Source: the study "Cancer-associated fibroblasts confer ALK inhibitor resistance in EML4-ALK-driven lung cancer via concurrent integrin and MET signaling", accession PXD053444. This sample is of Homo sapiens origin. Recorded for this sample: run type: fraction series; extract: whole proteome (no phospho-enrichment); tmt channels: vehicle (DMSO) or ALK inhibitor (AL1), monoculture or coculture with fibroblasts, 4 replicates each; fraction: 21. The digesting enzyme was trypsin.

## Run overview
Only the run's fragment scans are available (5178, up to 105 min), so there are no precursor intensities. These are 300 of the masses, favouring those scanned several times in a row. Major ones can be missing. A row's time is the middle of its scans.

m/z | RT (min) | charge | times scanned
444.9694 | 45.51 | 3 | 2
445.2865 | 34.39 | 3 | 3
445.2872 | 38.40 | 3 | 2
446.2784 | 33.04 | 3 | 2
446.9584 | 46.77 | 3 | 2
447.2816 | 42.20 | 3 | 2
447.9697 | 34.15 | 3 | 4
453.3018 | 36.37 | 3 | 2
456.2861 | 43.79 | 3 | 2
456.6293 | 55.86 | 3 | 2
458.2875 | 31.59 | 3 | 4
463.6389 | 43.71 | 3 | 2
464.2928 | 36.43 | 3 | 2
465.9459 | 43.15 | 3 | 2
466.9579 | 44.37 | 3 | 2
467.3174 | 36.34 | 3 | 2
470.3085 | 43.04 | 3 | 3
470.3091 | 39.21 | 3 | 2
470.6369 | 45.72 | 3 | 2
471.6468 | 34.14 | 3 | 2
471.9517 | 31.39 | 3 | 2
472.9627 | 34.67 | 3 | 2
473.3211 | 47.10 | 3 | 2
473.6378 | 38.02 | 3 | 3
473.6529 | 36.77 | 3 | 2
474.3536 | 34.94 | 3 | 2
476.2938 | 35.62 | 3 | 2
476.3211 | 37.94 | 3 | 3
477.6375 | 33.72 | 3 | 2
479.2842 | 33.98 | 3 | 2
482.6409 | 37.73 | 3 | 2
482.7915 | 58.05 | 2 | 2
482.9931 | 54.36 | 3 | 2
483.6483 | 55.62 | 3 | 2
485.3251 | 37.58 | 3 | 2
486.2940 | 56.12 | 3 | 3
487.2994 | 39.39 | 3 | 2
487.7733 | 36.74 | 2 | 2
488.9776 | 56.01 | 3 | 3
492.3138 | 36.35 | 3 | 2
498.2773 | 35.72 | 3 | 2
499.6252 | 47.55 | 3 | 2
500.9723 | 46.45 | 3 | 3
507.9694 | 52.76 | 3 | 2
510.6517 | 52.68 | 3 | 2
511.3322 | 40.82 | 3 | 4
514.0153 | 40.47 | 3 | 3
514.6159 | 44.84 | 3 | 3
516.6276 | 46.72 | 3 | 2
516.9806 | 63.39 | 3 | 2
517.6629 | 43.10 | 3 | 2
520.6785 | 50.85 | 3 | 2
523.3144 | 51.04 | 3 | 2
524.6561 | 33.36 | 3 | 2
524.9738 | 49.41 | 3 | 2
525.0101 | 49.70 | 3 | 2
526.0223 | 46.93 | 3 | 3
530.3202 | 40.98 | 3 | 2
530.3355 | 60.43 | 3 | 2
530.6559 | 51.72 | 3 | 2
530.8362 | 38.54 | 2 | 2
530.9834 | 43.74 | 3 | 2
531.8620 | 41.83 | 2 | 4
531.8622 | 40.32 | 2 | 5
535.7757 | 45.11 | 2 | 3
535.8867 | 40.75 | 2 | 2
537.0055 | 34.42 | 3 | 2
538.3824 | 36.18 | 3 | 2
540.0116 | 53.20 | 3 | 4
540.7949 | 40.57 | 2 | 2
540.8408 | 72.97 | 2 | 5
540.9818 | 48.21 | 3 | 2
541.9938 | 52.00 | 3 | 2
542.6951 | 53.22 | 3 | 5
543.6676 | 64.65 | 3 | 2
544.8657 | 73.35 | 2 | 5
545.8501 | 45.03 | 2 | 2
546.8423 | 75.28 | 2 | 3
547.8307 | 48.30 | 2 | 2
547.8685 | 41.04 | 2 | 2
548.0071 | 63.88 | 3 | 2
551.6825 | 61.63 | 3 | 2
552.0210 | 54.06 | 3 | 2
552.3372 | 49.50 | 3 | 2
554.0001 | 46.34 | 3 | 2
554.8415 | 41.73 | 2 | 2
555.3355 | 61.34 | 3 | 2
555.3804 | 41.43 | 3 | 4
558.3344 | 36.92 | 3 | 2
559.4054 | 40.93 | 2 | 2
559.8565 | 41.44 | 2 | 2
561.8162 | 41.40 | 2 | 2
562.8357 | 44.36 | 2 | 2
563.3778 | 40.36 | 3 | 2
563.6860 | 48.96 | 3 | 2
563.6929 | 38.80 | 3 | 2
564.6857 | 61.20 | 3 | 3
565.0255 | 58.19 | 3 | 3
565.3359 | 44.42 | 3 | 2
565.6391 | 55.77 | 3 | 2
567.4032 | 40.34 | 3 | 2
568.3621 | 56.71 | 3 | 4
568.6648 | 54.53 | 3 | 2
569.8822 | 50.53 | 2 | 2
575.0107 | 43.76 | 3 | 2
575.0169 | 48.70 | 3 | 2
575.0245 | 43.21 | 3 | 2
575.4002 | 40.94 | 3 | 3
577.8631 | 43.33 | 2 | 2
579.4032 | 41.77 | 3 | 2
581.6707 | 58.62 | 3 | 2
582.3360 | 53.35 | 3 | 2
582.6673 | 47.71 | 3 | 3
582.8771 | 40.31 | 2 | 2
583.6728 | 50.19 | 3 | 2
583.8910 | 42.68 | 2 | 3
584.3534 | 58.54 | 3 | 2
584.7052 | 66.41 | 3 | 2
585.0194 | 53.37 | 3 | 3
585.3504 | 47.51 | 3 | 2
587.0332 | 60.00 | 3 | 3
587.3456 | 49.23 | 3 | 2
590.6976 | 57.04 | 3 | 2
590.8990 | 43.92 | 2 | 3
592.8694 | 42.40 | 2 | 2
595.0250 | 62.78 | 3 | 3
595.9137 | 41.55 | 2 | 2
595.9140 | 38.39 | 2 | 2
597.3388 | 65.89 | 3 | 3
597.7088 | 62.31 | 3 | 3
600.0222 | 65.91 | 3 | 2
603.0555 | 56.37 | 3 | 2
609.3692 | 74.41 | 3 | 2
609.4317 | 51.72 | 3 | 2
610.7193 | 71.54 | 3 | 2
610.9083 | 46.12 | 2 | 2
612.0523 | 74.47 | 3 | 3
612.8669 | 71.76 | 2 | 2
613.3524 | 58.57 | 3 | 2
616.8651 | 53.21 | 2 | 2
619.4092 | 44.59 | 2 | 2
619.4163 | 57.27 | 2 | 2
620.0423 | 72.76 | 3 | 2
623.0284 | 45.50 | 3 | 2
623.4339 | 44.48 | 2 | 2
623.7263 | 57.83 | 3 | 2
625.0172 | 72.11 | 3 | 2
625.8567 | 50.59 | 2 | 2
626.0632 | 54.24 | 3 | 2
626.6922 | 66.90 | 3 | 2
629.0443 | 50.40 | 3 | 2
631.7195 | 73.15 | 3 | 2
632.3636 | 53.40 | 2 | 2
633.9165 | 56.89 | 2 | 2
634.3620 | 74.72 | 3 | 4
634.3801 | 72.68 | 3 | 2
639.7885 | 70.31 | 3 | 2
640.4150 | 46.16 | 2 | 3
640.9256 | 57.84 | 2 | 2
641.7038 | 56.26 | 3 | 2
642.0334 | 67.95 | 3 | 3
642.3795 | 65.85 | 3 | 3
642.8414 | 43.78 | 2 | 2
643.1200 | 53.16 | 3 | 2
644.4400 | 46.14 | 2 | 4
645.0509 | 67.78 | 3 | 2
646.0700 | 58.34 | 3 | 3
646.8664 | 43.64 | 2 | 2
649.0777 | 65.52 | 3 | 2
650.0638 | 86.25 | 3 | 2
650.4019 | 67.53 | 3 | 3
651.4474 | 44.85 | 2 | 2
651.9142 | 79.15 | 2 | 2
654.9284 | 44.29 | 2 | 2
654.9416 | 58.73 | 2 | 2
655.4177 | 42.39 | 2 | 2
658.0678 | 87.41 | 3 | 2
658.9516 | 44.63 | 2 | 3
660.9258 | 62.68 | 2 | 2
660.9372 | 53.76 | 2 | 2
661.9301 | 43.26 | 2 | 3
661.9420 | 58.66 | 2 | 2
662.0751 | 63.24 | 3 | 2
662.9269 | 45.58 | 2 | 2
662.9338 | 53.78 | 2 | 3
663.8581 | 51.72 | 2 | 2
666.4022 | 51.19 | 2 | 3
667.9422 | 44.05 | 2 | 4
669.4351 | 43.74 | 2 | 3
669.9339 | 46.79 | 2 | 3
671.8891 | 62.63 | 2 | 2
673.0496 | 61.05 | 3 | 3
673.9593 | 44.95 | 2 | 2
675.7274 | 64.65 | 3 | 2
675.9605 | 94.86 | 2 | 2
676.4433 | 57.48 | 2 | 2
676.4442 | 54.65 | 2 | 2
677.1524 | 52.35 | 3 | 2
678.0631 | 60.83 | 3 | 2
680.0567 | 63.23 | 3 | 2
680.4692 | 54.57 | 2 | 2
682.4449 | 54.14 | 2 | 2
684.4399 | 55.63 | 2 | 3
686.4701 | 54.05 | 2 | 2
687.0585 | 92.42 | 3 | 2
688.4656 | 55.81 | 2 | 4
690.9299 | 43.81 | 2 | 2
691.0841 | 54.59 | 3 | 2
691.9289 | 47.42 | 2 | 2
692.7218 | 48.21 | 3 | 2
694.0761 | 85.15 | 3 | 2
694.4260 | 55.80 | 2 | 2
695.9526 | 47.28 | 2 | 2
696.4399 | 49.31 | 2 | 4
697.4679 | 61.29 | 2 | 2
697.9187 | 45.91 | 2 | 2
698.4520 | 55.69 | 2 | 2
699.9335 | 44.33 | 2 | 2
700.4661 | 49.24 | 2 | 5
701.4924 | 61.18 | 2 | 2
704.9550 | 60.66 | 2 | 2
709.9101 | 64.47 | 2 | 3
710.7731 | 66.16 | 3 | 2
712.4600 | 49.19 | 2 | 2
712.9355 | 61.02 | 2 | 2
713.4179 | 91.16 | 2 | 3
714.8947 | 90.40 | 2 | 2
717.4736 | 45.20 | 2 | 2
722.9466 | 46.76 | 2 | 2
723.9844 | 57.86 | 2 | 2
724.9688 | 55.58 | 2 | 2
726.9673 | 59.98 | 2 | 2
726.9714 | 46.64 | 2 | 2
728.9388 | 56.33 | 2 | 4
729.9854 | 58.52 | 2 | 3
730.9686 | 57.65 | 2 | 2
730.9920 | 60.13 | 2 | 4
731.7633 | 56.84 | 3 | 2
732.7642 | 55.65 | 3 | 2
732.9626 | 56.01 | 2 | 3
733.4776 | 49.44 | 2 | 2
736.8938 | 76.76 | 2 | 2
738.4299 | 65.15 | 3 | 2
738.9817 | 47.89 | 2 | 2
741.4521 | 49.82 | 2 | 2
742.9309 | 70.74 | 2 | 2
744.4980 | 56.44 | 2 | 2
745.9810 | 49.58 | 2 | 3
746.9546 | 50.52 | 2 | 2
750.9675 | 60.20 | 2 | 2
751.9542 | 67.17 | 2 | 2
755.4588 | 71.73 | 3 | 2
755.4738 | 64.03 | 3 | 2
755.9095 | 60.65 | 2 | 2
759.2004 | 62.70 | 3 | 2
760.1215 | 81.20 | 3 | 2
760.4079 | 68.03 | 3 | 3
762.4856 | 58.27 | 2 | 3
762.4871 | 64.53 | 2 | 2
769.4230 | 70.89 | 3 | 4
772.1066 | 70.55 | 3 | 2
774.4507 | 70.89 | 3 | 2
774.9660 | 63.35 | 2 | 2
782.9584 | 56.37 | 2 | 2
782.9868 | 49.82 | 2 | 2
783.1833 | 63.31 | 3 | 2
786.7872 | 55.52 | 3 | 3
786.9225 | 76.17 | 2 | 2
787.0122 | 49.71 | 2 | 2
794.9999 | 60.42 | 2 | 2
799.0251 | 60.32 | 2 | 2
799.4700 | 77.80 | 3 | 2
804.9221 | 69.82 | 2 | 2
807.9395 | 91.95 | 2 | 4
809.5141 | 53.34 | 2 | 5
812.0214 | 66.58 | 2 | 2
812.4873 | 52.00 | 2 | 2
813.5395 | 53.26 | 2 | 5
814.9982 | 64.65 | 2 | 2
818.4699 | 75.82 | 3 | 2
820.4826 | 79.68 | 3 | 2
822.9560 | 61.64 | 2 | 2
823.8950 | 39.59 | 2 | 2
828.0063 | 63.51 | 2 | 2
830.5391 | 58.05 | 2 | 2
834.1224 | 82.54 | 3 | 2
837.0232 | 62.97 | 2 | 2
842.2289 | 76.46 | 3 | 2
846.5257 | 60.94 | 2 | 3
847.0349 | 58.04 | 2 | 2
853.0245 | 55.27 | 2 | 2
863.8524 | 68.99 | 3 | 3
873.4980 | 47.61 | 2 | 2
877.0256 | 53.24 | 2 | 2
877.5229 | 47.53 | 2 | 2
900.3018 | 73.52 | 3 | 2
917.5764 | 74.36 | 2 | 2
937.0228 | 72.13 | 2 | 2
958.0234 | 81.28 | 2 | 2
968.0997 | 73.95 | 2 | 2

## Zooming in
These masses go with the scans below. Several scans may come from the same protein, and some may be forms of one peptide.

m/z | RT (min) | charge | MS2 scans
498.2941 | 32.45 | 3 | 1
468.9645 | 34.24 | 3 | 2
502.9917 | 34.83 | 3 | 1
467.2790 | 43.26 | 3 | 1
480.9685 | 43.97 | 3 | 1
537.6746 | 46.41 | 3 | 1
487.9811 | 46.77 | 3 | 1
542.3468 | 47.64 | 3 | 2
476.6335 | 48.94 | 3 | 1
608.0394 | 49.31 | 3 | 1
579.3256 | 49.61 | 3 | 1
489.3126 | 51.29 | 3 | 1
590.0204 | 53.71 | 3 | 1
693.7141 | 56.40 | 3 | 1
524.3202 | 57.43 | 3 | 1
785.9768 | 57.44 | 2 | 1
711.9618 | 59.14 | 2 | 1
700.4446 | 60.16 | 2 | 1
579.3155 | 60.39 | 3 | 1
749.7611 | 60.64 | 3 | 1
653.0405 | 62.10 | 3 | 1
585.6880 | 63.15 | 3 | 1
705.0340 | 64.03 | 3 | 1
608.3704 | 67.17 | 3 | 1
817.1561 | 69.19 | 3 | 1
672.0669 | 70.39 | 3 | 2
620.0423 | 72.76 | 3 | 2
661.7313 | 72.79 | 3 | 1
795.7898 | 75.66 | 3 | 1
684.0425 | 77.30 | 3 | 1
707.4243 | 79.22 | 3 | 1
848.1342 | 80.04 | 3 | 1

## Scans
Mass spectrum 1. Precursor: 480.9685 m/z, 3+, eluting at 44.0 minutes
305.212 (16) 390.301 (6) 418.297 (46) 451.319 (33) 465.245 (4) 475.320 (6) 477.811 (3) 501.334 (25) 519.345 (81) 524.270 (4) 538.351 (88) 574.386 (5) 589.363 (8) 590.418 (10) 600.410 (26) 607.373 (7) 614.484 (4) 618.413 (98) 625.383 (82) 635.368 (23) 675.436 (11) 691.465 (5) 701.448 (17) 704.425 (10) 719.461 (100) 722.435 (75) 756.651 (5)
Matched peaks: 451.32 -> y1 | 538.35 -> y2 | 625.38 -> y3 | 722.44 -> y4 | 418.30 -> b1 | 519.35 -> b2 | 618.41 -> b3 | 719.46 -> b4 | 607.37 -> y3-H2O | 704.43 -> y4-H2O | 501.33 -> b2-H2O | 701.45 -> b4-H2O | 390.30 -> a1 | 590.42 -> a3 | 691.47 -> a4 | 305.21 -> intact tag
Best hit: (tmtpro)-ITVTPSSK(tmtpro) [high]

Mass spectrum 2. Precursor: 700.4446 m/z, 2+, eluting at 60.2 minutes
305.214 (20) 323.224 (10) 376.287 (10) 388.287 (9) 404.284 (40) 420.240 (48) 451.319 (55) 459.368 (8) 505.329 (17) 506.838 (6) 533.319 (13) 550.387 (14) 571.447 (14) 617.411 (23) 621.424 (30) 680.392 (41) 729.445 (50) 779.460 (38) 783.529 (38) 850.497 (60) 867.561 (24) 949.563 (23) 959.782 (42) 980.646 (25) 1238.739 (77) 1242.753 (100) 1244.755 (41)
Matched peaks: 451.32 -> y1 | 550.39 -> y2 | 621.42 -> y3 | 867.56 -> y5 | 980.65 -> y6 | 420.24 -> b1 | 533.32 -> b2 | 680.39 -> b3 | 779.46 -> b4 | 850.50 -> b5 | 949.56 -> b6 | 505.33 -> a2 | 305.21 -> intact tag
Best hit: (tmtpro)-DIFVAVK(tmtpro) [high]

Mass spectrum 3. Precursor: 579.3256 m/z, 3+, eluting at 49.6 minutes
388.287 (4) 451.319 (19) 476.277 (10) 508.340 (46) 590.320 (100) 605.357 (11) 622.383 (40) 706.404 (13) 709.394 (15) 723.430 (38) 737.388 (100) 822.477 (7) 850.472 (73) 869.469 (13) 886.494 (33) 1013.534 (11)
Matched peaks: 451.32 -> y1 | 508.34 -> y2 | 622.38 -> y3 | 723.43 -> y4 | 886.49 -> y5 | 476.28 -> b2 | 590.32 -> b3 | 737.39 -> b4 | 850.47 -> b5 | 1013.53 -> b6 | 605.36 -> y3-NH3 | 706.40 -> y4-NH3 | 869.47 -> y5-NH3 | 709.39 -> a4 | 822.48 -> a5
Best hit: (tmtpro)-GNNFLYTNGK(tmtpro) [high]

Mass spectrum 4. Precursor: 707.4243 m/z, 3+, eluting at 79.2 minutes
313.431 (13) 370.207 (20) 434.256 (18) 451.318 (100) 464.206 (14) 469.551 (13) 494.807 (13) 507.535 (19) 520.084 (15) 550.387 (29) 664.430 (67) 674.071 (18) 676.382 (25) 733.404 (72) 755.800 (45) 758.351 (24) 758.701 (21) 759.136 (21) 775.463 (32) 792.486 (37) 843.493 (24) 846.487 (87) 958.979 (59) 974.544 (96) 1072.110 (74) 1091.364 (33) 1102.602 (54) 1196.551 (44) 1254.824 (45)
Matched peaks: 451.32 -> y1 | 550.39 -> y2 | 664.43 -> y3 | 792.49 -> y4 | 434.26 -> b1 | 676.38 -> b3 | 733.40 -> b4 | 846.49 -> b5 | 974.54 -> b6 | 1102.60 -> b7 | 775.46 -> y4-NH3 | 370.21 -> internal LQQ
Best hit: (tmtpro)-ELEGLQQLLQNVK(tmtpro) [high]

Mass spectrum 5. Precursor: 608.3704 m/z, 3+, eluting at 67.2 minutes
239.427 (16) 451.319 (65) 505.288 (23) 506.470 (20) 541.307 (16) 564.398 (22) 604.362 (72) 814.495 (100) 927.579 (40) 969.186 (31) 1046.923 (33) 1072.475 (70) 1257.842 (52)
Matched peaks: 451.32 -> y1 | 564.40 -> y2 | 505.29 -> b2 | 604.36 -> b3 | 814.50 -> b5 | 927.58 -> b6
Best hit: (tmtpro)-AEVPLIMNSIK(tmtpro) [high]

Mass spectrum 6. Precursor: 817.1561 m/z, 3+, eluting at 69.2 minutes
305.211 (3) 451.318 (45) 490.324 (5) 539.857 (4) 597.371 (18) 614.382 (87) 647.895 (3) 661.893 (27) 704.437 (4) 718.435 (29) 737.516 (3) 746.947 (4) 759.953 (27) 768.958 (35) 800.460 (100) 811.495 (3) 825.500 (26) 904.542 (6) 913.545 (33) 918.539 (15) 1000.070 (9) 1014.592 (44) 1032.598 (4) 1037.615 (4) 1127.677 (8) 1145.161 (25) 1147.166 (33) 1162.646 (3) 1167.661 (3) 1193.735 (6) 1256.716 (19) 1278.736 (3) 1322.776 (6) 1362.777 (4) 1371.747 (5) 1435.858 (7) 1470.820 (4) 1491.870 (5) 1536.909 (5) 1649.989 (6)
Matched peaks: 451.32 -> y1 | 614.38 -> y2 | 800.46 -> y3 | 913.55 -> y4 | 1014.59 -> y5 | 1127.68 -> y6 | 1256.72 -> y7 | 1371.75 -> y8 | 1470.82 -> y9 | 737.52 -> b1 | 490.32 -> b3^2 | 539.86 -> b4^2 | 1193.74 -> b5 | 597.37 -> b5^2 | 1322.78 -> b6 | 661.89 -> b6^2 | 1435.86 -> b7 | 718.44 -> b7^2 | 1536.91 -> b8 | 768.96 -> b8^2 | 1649.99 -> b9 | 825.50 -> b9^2 | 918.54 -> b10^2 | 1000.07 -> b11^2 | 759.95 -> b8-H2O^2 | 305.21 -> intact tag
Best hit: (tmtpro)-K(tmtpro)LEVDEITLWYK(tmtpro) [high]

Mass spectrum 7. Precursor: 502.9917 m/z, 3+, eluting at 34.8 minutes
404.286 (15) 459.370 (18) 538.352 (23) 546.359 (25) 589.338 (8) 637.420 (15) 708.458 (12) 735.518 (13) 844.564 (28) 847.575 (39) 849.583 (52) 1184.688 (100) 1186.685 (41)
Matched peaks: 538.35 -> y2 | 637.42 -> y3 | 708.46 -> y4 | 404.29 -> b1 | 546.36 -> b3
Best hit: (tmtpro)-VAAPRAVSK(tmtpro) [high]

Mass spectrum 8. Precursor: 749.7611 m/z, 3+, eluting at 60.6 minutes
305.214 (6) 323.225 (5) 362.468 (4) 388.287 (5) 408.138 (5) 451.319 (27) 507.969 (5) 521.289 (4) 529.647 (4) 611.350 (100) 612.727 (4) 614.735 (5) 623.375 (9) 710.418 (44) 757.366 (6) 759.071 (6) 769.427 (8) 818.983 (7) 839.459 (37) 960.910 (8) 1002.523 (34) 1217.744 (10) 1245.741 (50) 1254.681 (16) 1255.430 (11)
Matched peaks: 451.32 -> y1 | 611.35 -> y2 | 710.42 -> y3 | 839.46 -> y4 | 1002.52 -> y5 | 1245.74 -> b9 | 623.38 -> b9^2 | 769.43 -> b11^2 | 1217.74 -> a9 | 408.14 -> internal DYE | 305.21 -> intact tag
Best hit: (tmtpro)-RGVVTLLSDYEVC(cam)K(tmtpro) [fairly high]

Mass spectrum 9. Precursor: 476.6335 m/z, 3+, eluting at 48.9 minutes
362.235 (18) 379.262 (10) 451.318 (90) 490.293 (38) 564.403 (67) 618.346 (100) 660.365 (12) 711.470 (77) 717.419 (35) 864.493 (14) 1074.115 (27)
Matched peaks: 451.32 -> y1 | 564.40 -> y2 | 711.47 -> y3 | 362.24 -> b1 | 490.29 -> b2 | 618.35 -> b3 | 717.42 -> b4 | 864.49 -> b5
Best hit: (tmtpro)-GQQVFLK(tmtpro) [high]

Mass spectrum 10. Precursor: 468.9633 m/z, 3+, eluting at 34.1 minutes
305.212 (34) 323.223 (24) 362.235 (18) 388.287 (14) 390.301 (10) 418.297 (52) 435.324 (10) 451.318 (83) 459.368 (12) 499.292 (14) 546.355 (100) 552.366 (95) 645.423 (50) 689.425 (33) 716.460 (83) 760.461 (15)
Matched peaks: 451.32 -> y1 | 552.37 -> y2 | 689.43 -> y3 | 760.46 -> y4 | 418.30 -> b1 | 546.36 -> b2 | 645.42 -> b3 | 716.46 -> b4 | 390.30 -> a1 | 305.21 -> intact tag
Best hit: (tmtpro)-LQVAHTK(tmtpro) [high]

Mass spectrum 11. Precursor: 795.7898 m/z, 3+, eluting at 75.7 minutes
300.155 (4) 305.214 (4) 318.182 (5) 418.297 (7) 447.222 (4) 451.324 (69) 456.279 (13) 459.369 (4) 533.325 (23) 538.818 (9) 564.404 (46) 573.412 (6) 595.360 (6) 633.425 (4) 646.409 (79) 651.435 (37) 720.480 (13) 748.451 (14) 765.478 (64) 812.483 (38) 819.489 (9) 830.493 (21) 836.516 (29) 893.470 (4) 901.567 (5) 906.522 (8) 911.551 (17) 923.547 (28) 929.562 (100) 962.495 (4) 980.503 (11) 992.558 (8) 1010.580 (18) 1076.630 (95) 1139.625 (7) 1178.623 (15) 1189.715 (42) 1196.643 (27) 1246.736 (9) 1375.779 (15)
Matched peaks: 451.32 -> y1 | 564.40 -> y2 | 651.44 -> y3 | 765.48 -> y4 | 836.52 -> y5 | 923.55 -> y6 | 1010.58 -> y7 | 1139.63 -> y8 | 1196.64 -> y9 | 418.30 -> b1 | 533.33 -> b2 | 646.41 -> b3 | 830.49 -> b5 | 929.56 -> b6 | 1076.63 -> b7 | 1189.72 -> b8 | 1246.74 -> b9 | 1375.78 -> b10 | 633.43 -> y3-H2O | 748.45 -> y4-NH3 | 819.49 -> y5-NH3 | 906.52 -> y6-NH3 | 1178.62 -> y9-H2O | 812.48 -> b5-H2O | 911.55 -> b6-H2O | 901.57 -> a6 | 300.16 -> internal IGE | 318.18 -> internal FIG | 447.22 -> internal FIGE | 305.21 -> intact tag
Best hit: (tmtpro)-IDIPSVFIGESSANSLK(tmtpro) [high]

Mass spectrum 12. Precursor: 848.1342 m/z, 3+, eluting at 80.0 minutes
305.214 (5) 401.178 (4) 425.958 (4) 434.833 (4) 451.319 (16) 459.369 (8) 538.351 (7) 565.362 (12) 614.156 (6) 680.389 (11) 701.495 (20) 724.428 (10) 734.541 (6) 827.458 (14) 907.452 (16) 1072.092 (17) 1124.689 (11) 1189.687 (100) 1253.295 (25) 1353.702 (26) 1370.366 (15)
Matched peaks: 451.32 -> y1 | 538.35 -> y2 | 724.43 -> y3 | 1189.69 -> y8 | 907.45 -> b6 | 1353.70 -> b10 | 305.21 -> intact tag
Best hit: (tmtpro)-EVAGMDYLAVPSPLAWSK(tmtpro) [fairly high]

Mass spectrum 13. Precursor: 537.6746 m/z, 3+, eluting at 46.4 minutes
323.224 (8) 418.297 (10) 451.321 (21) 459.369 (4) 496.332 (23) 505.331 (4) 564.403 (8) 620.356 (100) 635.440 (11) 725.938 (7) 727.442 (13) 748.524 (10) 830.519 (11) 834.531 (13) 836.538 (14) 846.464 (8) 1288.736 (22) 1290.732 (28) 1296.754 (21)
Matched peaks: 451.32 -> y1 | 564.40 -> y2 | 635.44 -> y3 | 748.52 -> y4 | 496.33 -> y6^2 | 418.30 -> b1 | 505.33 -> b2 | 620.36 -> b3 | 846.46 -> b5-NH3
Best hit: (tmtpro)-LSDSRIALK(tmtpro) [high]

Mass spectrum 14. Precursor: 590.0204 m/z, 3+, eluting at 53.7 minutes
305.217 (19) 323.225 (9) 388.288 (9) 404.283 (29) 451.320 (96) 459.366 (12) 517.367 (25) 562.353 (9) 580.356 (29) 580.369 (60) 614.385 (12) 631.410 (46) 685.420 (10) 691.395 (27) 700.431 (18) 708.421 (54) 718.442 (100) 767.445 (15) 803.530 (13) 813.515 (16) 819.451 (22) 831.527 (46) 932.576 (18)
Matched peaks: 451.32 -> y1 | 708.42 -> y3 | 404.28 -> b1 | 517.37 -> b2 | 631.41 -> b3 | 718.44 -> b4 | 831.53 -> b5 | 932.58 -> b6 | 562.35 -> y2-H2O | 691.40 -> y3-NH3 | 819.45 -> y4-NH3 | 614.39 -> b3-NH3 | 700.43 -> b4-H2O | 813.52 -> b5-H2O | 803.53 -> a5 | 305.22 -> intact tag
Best hit: (tmtpro)-VLNSLTQQEK(tmtpro) [high]

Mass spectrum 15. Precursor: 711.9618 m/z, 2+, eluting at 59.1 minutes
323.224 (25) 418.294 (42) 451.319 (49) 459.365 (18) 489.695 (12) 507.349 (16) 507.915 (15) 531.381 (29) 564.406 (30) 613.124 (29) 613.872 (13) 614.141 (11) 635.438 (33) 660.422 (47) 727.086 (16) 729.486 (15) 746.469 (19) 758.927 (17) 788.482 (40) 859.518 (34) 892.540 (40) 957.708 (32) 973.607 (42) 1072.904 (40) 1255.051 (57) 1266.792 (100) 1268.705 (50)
Matched peaks: 451.32 -> y1 | 564.41 -> y2 | 635.44 -> y3 | 892.54 -> y5 | 418.29 -> b1 | 531.38 -> b2 | 660.42 -> b3 | 788.48 -> b4 | 859.52 -> b5 | 746.47 -> y4-NH3
Best hit: (tmtpro)-LLEQALK(tmtpro) [high]

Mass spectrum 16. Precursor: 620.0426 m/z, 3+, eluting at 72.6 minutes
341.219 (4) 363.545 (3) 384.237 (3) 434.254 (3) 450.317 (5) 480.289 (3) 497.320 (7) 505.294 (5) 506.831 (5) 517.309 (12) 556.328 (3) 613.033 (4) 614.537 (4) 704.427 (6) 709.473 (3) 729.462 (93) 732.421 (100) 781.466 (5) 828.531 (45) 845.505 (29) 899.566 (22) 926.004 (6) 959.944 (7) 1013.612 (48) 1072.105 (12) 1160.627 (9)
Matched peaks: 517.31 -> y4 | 729.46 -> y6 | 828.53 -> y7 | 899.57 -> y8 | 1013.61 -> y9 | 434.25 -> b1 | 505.29 -> b2 | 732.42 -> b4 | 845.51 -> b5 | 704.43 -> a4 | 341.22 -> internal NLL | 384.24 -> internal VQR | 497.32 -> internal IVQR
Best hit: (tmtpro)-EANLLNAVIVQRLT [high]

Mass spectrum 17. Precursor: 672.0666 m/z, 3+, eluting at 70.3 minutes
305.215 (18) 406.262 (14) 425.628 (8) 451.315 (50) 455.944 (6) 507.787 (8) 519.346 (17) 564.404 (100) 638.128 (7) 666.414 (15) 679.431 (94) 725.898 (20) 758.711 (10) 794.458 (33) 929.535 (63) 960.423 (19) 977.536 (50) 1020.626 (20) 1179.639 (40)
Matched peaks: 451.32 -> y1 | 564.40 -> y2 | 679.43 -> y3 | 794.46 -> y4 | 1020.63 -> y6 | 406.26 -> b1 | 519.35 -> b2 | 666.41 -> b3 | 725.90 -> b10^2 | 977.54 -> b6-NH3 | 305.22 -> intact tag
Best hit: (tmtpro)-TLFGRDLLDDLK(tmtpro) [high]

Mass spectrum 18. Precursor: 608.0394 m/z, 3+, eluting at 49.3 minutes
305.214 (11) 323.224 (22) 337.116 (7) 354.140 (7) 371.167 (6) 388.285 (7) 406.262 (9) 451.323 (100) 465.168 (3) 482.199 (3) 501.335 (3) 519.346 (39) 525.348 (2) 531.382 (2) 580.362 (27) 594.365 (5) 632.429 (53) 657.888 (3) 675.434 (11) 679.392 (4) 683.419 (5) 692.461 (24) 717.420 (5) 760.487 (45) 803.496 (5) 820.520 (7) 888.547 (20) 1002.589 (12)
Matched peaks: 451.32 -> y1 | 692.46 -> y3 | 820.52 -> y4 | 406.26 -> b1 | 519.35 -> b2 | 632.43 -> b3 | 760.49 -> b4 | 888.55 -> b5 | 1002.59 -> b6 | 675.43 -> y3-NH3 | 803.50 -> y4-NH3 | 501.34 -> b2-H2O | 371.17 -> internal QQN | 305.21 -> intact tag
Best hit: (tmtpro)-TLLQQNQQLK(tmtpro) [high]

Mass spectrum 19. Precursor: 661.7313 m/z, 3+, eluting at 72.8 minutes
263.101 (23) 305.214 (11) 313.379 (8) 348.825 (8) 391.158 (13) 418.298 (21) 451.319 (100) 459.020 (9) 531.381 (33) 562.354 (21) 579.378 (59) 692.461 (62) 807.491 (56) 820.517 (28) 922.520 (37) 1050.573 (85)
Matched peaks: 451.32 -> y1 | 579.38 -> y2 | 692.46 -> y3 | 820.52 -> y4 | 418.30 -> b1 | 531.38 -> b2 | 807.49 -> b4 | 922.52 -> b5 | 1050.57 -> b6 | 562.35 -> y2-NH3 | 263.10 -> internal FD | 391.16 -> internal FDQ | 305.21 -> intact tag
Best hit: (tmtpro)-LLEFDQLQLQK(tmtpro) [high]

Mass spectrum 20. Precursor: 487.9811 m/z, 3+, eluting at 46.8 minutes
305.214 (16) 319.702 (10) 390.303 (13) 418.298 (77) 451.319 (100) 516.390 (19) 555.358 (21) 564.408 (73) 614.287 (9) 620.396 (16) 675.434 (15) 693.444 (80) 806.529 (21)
Matched peaks: 451.32 -> y1 | 564.41 -> y2 | 693.44 -> y3 | 806.53 -> y4 | 418.30 -> b1 | 555.36 -> b2 | 675.43 -> y3-H2O | 319.70 -> b3-H2O^2 | 390.30 -> a1 | 305.21 -> intact tag
Best hit: (tmtpro)-IHTLELK(tmtpro) [fairly high]

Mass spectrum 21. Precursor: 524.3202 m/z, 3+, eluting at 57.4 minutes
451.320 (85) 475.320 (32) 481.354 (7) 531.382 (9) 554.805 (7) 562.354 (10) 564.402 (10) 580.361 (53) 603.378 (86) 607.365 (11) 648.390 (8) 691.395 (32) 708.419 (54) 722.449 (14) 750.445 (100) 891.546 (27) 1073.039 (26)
Matched peaks: 451.32 -> y1 | 580.36 -> y2 | 708.42 -> y3 | 475.32 -> b2 | 603.38 -> b3 | 750.45 -> b4 | 562.35 -> y2-H2O | 691.40 -> y3-NH3 | 722.45 -> a4
Best hit: (tmtpro)-GIQFLQEK(tmtpro) [high]

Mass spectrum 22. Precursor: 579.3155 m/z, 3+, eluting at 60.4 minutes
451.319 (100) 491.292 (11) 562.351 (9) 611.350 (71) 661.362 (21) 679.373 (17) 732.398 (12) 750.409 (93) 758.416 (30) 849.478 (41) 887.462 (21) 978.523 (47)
Matched peaks: 451.32 -> y1 | 611.35 -> y2 | 758.42 -> y3 | 887.46 -> y4 | 491.29 -> b1 | 679.37 -> b3 | 750.41 -> b4 | 849.48 -> b5 | 978.52 -> b6 | 661.36 -> b3-H2O | 732.40 -> b4-H2O
Best hit: (tmtpro)-WSTAVEFC(cam)K(tmtpro) [high]

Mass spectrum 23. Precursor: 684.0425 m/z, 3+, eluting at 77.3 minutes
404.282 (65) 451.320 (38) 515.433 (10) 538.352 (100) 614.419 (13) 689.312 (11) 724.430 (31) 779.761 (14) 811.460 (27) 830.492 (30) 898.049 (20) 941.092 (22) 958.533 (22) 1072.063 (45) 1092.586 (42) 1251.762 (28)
Matched peaks: 451.32 -> y1 | 538.35 -> y2 | 724.43 -> y3 | 811.46 -> y4 | 958.53 -> y5 | 404.28 -> b1 | 614.42 -> b3 | 830.49 -> b5 | 1092.59 -> b7 | 689.31 -> internal PLSEFD
Best hit: (tmtpro)-VPLSEFDFSWSK(tmtpro) [high]

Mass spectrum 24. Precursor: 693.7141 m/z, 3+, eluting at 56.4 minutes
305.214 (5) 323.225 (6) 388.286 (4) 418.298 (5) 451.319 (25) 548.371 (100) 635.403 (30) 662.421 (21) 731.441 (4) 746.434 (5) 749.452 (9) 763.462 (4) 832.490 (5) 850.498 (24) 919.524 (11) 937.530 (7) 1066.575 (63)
Matched peaks: 451.32 -> y1 | 548.37 -> y2 | 635.40 -> y3 | 763.46 -> y4 | 418.30 -> b1 | 662.42 -> b3 | 749.45 -> b4 | 850.50 -> b5 | 937.53 -> b6 | 1066.58 -> b7 | 746.43 -> y4-NH3 | 731.44 -> b4-H2O | 832.49 -> b5-H2O | 919.52 -> b6-H2O | 305.21 -> intact tag
Best hit: (tmtpro)-LMLSTSEYSQSPK(tmtpro) [high]

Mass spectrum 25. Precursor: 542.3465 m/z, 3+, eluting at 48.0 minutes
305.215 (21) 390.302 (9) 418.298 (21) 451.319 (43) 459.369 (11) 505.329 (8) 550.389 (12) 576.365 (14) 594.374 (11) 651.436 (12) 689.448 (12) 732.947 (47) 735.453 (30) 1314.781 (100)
Matched peaks: 451.32 -> y1 | 550.39 -> y2 | 651.44 -> y3 | 418.30 -> b1 | 505.33 -> b2 | 576.37 -> b3 | 689.45 -> b4 | 390.30 -> a1 | 305.22 -> intact tag
Best hit: (tmtpro)-ISALERTVK(tmtpro) [high]

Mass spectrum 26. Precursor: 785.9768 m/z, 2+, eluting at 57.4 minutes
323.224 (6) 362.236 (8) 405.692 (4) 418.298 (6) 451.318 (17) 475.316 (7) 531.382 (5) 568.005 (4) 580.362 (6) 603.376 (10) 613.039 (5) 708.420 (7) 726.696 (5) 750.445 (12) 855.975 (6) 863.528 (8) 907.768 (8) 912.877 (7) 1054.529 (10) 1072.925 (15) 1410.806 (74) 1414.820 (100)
Same neutral mass as scan 21, at another charge and at about the same time. The peaks in common include that scan's b2, b3, b4, y1, y2 and y3.
Matched peaks: 451.32 -> y1 | 580.36 -> y2 | 708.42 -> y3 | 362.24 -> b1 | 475.32 -> b2 | 603.38 -> b3 | 750.45 -> b4 | 863.53 -> b5
Best hit: (tmtpro)-GIQFLQEK(tmtpro) [high]

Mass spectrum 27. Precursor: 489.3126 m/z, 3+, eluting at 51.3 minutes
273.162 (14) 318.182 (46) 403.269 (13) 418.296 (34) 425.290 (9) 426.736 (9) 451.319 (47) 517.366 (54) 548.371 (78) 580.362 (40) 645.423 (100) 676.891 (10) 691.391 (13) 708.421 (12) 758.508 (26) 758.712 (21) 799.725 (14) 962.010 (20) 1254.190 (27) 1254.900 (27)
Matched peaks: 451.32 -> y1 | 580.36 -> y2 | 708.42 -> y3 | 418.30 -> b1 | 517.37 -> b2 | 645.42 -> b3 | 758.51 -> b4 | 691.39 -> y3-NH3
Best hit: (tmtpro)-LVQLQEK(tmtpro) [fairly high]; alternatively (tmtpro)-IVQLQEK(tmtpro) [very low]
The I/L forms fit the peaks equally well.

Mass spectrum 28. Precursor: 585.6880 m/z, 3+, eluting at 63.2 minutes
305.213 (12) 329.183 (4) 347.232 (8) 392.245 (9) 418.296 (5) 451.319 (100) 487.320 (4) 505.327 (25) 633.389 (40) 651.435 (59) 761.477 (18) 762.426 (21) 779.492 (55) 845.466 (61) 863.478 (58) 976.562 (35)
Matched peaks: 451.32 -> y1 | 651.44 -> y3 | 779.49 -> y4 | 392.25 -> b1 | 505.33 -> b2 | 633.39 -> b3 | 762.43 -> b4 | 863.48 -> b5 | 976.56 -> b6 | 761.48 -> y4-H2O | 487.32 -> b2-H2O | 845.47 -> b5-H2O | 329.18 -> internal IQS | 305.21 -> intact tag
Best hit: (tmtpro)-SLQETIQSLK(tmtpro) [high]

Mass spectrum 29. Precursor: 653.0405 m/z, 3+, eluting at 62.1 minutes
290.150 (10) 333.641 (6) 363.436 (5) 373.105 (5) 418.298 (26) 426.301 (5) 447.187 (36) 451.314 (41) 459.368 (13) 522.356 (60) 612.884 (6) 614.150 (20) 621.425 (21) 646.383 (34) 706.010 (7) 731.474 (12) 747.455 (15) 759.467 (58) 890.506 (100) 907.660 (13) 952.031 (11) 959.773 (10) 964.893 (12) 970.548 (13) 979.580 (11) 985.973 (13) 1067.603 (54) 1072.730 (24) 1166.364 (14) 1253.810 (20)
Matched peaks: 451.31 -> y1 | 522.36 -> y2 | 621.43 -> y3 | 970.55 -> y6 | 1067.60 -> y7 | 418.30 -> b1 | 646.38 -> b3 | 759.47 -> b4 | 890.51 -> b5 | 731.47 -> a4 | 447.19 -> internal PGYE
Best hit: (tmtpro)-INNLMPGYEVAK(tmtpro) [high]

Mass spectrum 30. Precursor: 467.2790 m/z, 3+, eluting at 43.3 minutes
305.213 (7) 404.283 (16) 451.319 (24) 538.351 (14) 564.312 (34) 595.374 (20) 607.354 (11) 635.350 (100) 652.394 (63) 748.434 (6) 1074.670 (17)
Matched peaks: 451.32 -> y1 | 538.35 -> y2 | 595.37 -> y3 | 652.39 -> y4 | 404.28 -> b1 | 564.31 -> b2 | 635.35 -> b3 | 748.43 -> b4 | 607.35 -> a3 | 305.21 -> intact tag
Best hit: (tmtpro)-VC(cam)ALGGSK(tmtpro) [high]

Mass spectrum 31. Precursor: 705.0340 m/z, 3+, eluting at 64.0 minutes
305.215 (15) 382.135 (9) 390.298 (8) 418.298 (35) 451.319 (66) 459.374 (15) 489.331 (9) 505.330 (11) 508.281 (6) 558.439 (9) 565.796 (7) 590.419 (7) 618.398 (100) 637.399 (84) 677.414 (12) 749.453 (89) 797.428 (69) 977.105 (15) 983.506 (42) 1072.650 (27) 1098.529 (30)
Matched peaks: 451.32 -> y1 | 637.40 -> y2 | 797.43 -> y3 | 983.51 -> y4 | 1098.53 -> y5 | 418.30 -> b1 | 505.33 -> b2 | 749.45 -> b4 | 508.28 -> b6^2 | 565.80 -> b7^2 | 590.42 -> a3 | 382.14 -> internal HED | 305.22 -> intact tag
Best hit: (tmtpro)-ISIMHEDWC(cam)WK(tmtpro) [high]

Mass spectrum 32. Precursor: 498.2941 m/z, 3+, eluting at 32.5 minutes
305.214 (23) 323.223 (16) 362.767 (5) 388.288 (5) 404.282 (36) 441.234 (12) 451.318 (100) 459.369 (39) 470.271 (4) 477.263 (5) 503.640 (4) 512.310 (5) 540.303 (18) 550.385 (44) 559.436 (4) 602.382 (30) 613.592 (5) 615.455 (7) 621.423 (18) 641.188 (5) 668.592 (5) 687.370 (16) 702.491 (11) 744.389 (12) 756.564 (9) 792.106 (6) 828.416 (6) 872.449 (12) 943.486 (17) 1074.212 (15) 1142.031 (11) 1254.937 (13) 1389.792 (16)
Matched peaks: 451.32 -> y1 | 550.39 -> y2 | 621.42 -> y3 | 441.23 -> b3 | 540.30 -> b4 | 687.37 -> b5 | 744.39 -> b6 | 872.45 -> b7 | 943.49 -> b8 | 512.31 -> a4 | 305.21 -> intact tag
Best hit: FRHVFGQAVK(tmtpro) [high]

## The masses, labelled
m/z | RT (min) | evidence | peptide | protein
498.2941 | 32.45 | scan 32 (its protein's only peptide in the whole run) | FRHVFGQAVK(tmtpro) | CORO1C (rests on one peptide)
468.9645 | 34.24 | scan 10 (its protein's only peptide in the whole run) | (tmtpro)-LQVAHTK(tmtpro) | TBC1D4 (rests on one peptide)
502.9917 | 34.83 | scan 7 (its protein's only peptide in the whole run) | (tmtpro)-VAAPRAVSK(tmtpro) | ACAD11 (rests on one peptide)
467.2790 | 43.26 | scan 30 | (tmtpro)-VC(cam)ALGGSK(tmtpro) | WDR1
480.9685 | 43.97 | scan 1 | (tmtpro)-ITVTPSSK(tmtpro) | NOMO1 (or a close relative)
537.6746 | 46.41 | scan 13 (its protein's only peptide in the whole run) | (tmtpro)-LSDSRIALK(tmtpro) | FRG1 (rests on one peptide)
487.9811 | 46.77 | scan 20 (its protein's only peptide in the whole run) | (tmtpro)-IHTLELK(tmtpro) | CCAR2 (rests on one peptide)
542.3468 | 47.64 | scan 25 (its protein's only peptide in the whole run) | (tmtpro)-ISALERTVK(tmtpro) | GOLGB1 (rests on one peptide)
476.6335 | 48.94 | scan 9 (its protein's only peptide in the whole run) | (tmtpro)-GQQVFLK(tmtpro) | ACO1 (or a close relative) (rests on one peptide)
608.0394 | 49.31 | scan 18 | (tmtpro)-TLLQQNQQLK(tmtpro) | GOLGA3
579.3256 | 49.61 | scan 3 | (tmtpro)-GNNFLYTNGK(tmtpro) | WDR1
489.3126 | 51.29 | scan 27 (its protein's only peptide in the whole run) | (tmtpro)-LVQLQEK(tmtpro) | FKBP15 (or a close relative) (rests on one peptide)
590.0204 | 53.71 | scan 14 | (tmtpro)-VLNSLTQQEK(tmtpro) | GBF1
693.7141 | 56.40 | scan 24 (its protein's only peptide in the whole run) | (tmtpro)-LMLSTSEYSQSPK(tmtpro) | TP53BP1 (rests on one peptide)
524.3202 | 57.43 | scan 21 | (tmtpro)-GIQFLQEK(tmtpro) | GBF1
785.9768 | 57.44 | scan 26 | (tmtpro)-GIQFLQEK(tmtpro) | GBF1
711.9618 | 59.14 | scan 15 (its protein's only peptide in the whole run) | (tmtpro)-LLEQALK(tmtpro) | DNAJC2 (rests on one peptide)
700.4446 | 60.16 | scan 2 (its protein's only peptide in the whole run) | (tmtpro)-DIFVAVK(tmtpro) | B3GLCT (rests on one peptide)
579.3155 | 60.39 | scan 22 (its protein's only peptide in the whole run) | (tmtpro)-WSTAVEFC(cam)K(tmtpro) | CD55 (rests on one peptide)
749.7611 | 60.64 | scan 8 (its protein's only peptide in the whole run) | (tmtpro)-RGVVTLLSDYEVC(cam)K(tmtpro) | MRTO4 (rests on one peptide)
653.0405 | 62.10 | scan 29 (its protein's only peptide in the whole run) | (tmtpro)-INNLMPGYEVAK(tmtpro) | UGCG (rests on one peptide)
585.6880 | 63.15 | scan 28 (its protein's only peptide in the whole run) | (tmtpro)-SLQETIQSLK(tmtpro) | TMEM214 (rests on one peptide)
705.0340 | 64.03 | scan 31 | (tmtpro)-ISIMHEDWC(cam)WK(tmtpro) | NOMO1 (or a close relative)
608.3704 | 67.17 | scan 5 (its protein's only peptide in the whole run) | (tmtpro)-AEVPLIMNSIK(tmtpro) | NTAN1 (rests on one peptide)
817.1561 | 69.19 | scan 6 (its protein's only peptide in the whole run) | (tmtpro)-K(tmtpro)LEVDEITLWYK(tmtpro) | FAP (rests on one peptide)
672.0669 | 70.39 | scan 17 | (tmtpro)-TLFGRDLLDDLK(tmtpro) | ANXA5
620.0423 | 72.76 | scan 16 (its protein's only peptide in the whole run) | (tmtpro)-EANLLNAVIVQRLT | NSFL1C (rests on one peptide)
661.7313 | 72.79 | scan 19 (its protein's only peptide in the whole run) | (tmtpro)-LLEFDQLQLQK(tmtpro) | SYNJ2 (rests on one peptide)
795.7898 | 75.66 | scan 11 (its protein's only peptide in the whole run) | (tmtpro)-IDIPSVFIGESSANSLK(tmtpro) | RNF13 (rests on one peptide)
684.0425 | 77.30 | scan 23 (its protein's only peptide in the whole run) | (tmtpro)-VPLSEFDFSWSK(tmtpro) | DDX18 (rests on one peptide)
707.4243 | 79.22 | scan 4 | (tmtpro)-ELEGLQQLLQNVK(tmtpro) | GOLGA3
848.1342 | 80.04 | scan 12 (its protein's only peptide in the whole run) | (tmtpro)-EVAGMDYLAVPSPLAWSK(tmtpro) | NFATC4 (rests on one peptide)

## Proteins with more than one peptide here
- Scans 1 and 31: 2 peptides of BOS complex subunit NOMO1 (NOMO1, Q15155). These scans cover residues 557-567 and 763-770 of its 1222 residues. Each could also come from a close relative.
- Scans 3 and 30: 2 peptides of WD repeat-containing protein 1 (WDR1, O75083). These scans cover residues 29-38 and 224-231 of its 606 residues.
- Scans 4 and 18: 2 peptides of Golgin subfamily A member 3 (GOLGA3, Q08378). These scans cover residues 1317-1329 and 1362-1371 of its 1498 residues.
- Scans 14, 21 and 26: 2 peptides of Golgi-specific brefeldin A-resistance guanine nucleotide exchange factor 1 (GBF1, Q92538). These scans cover residues 597-606 and 718-725 of its 1860 residues.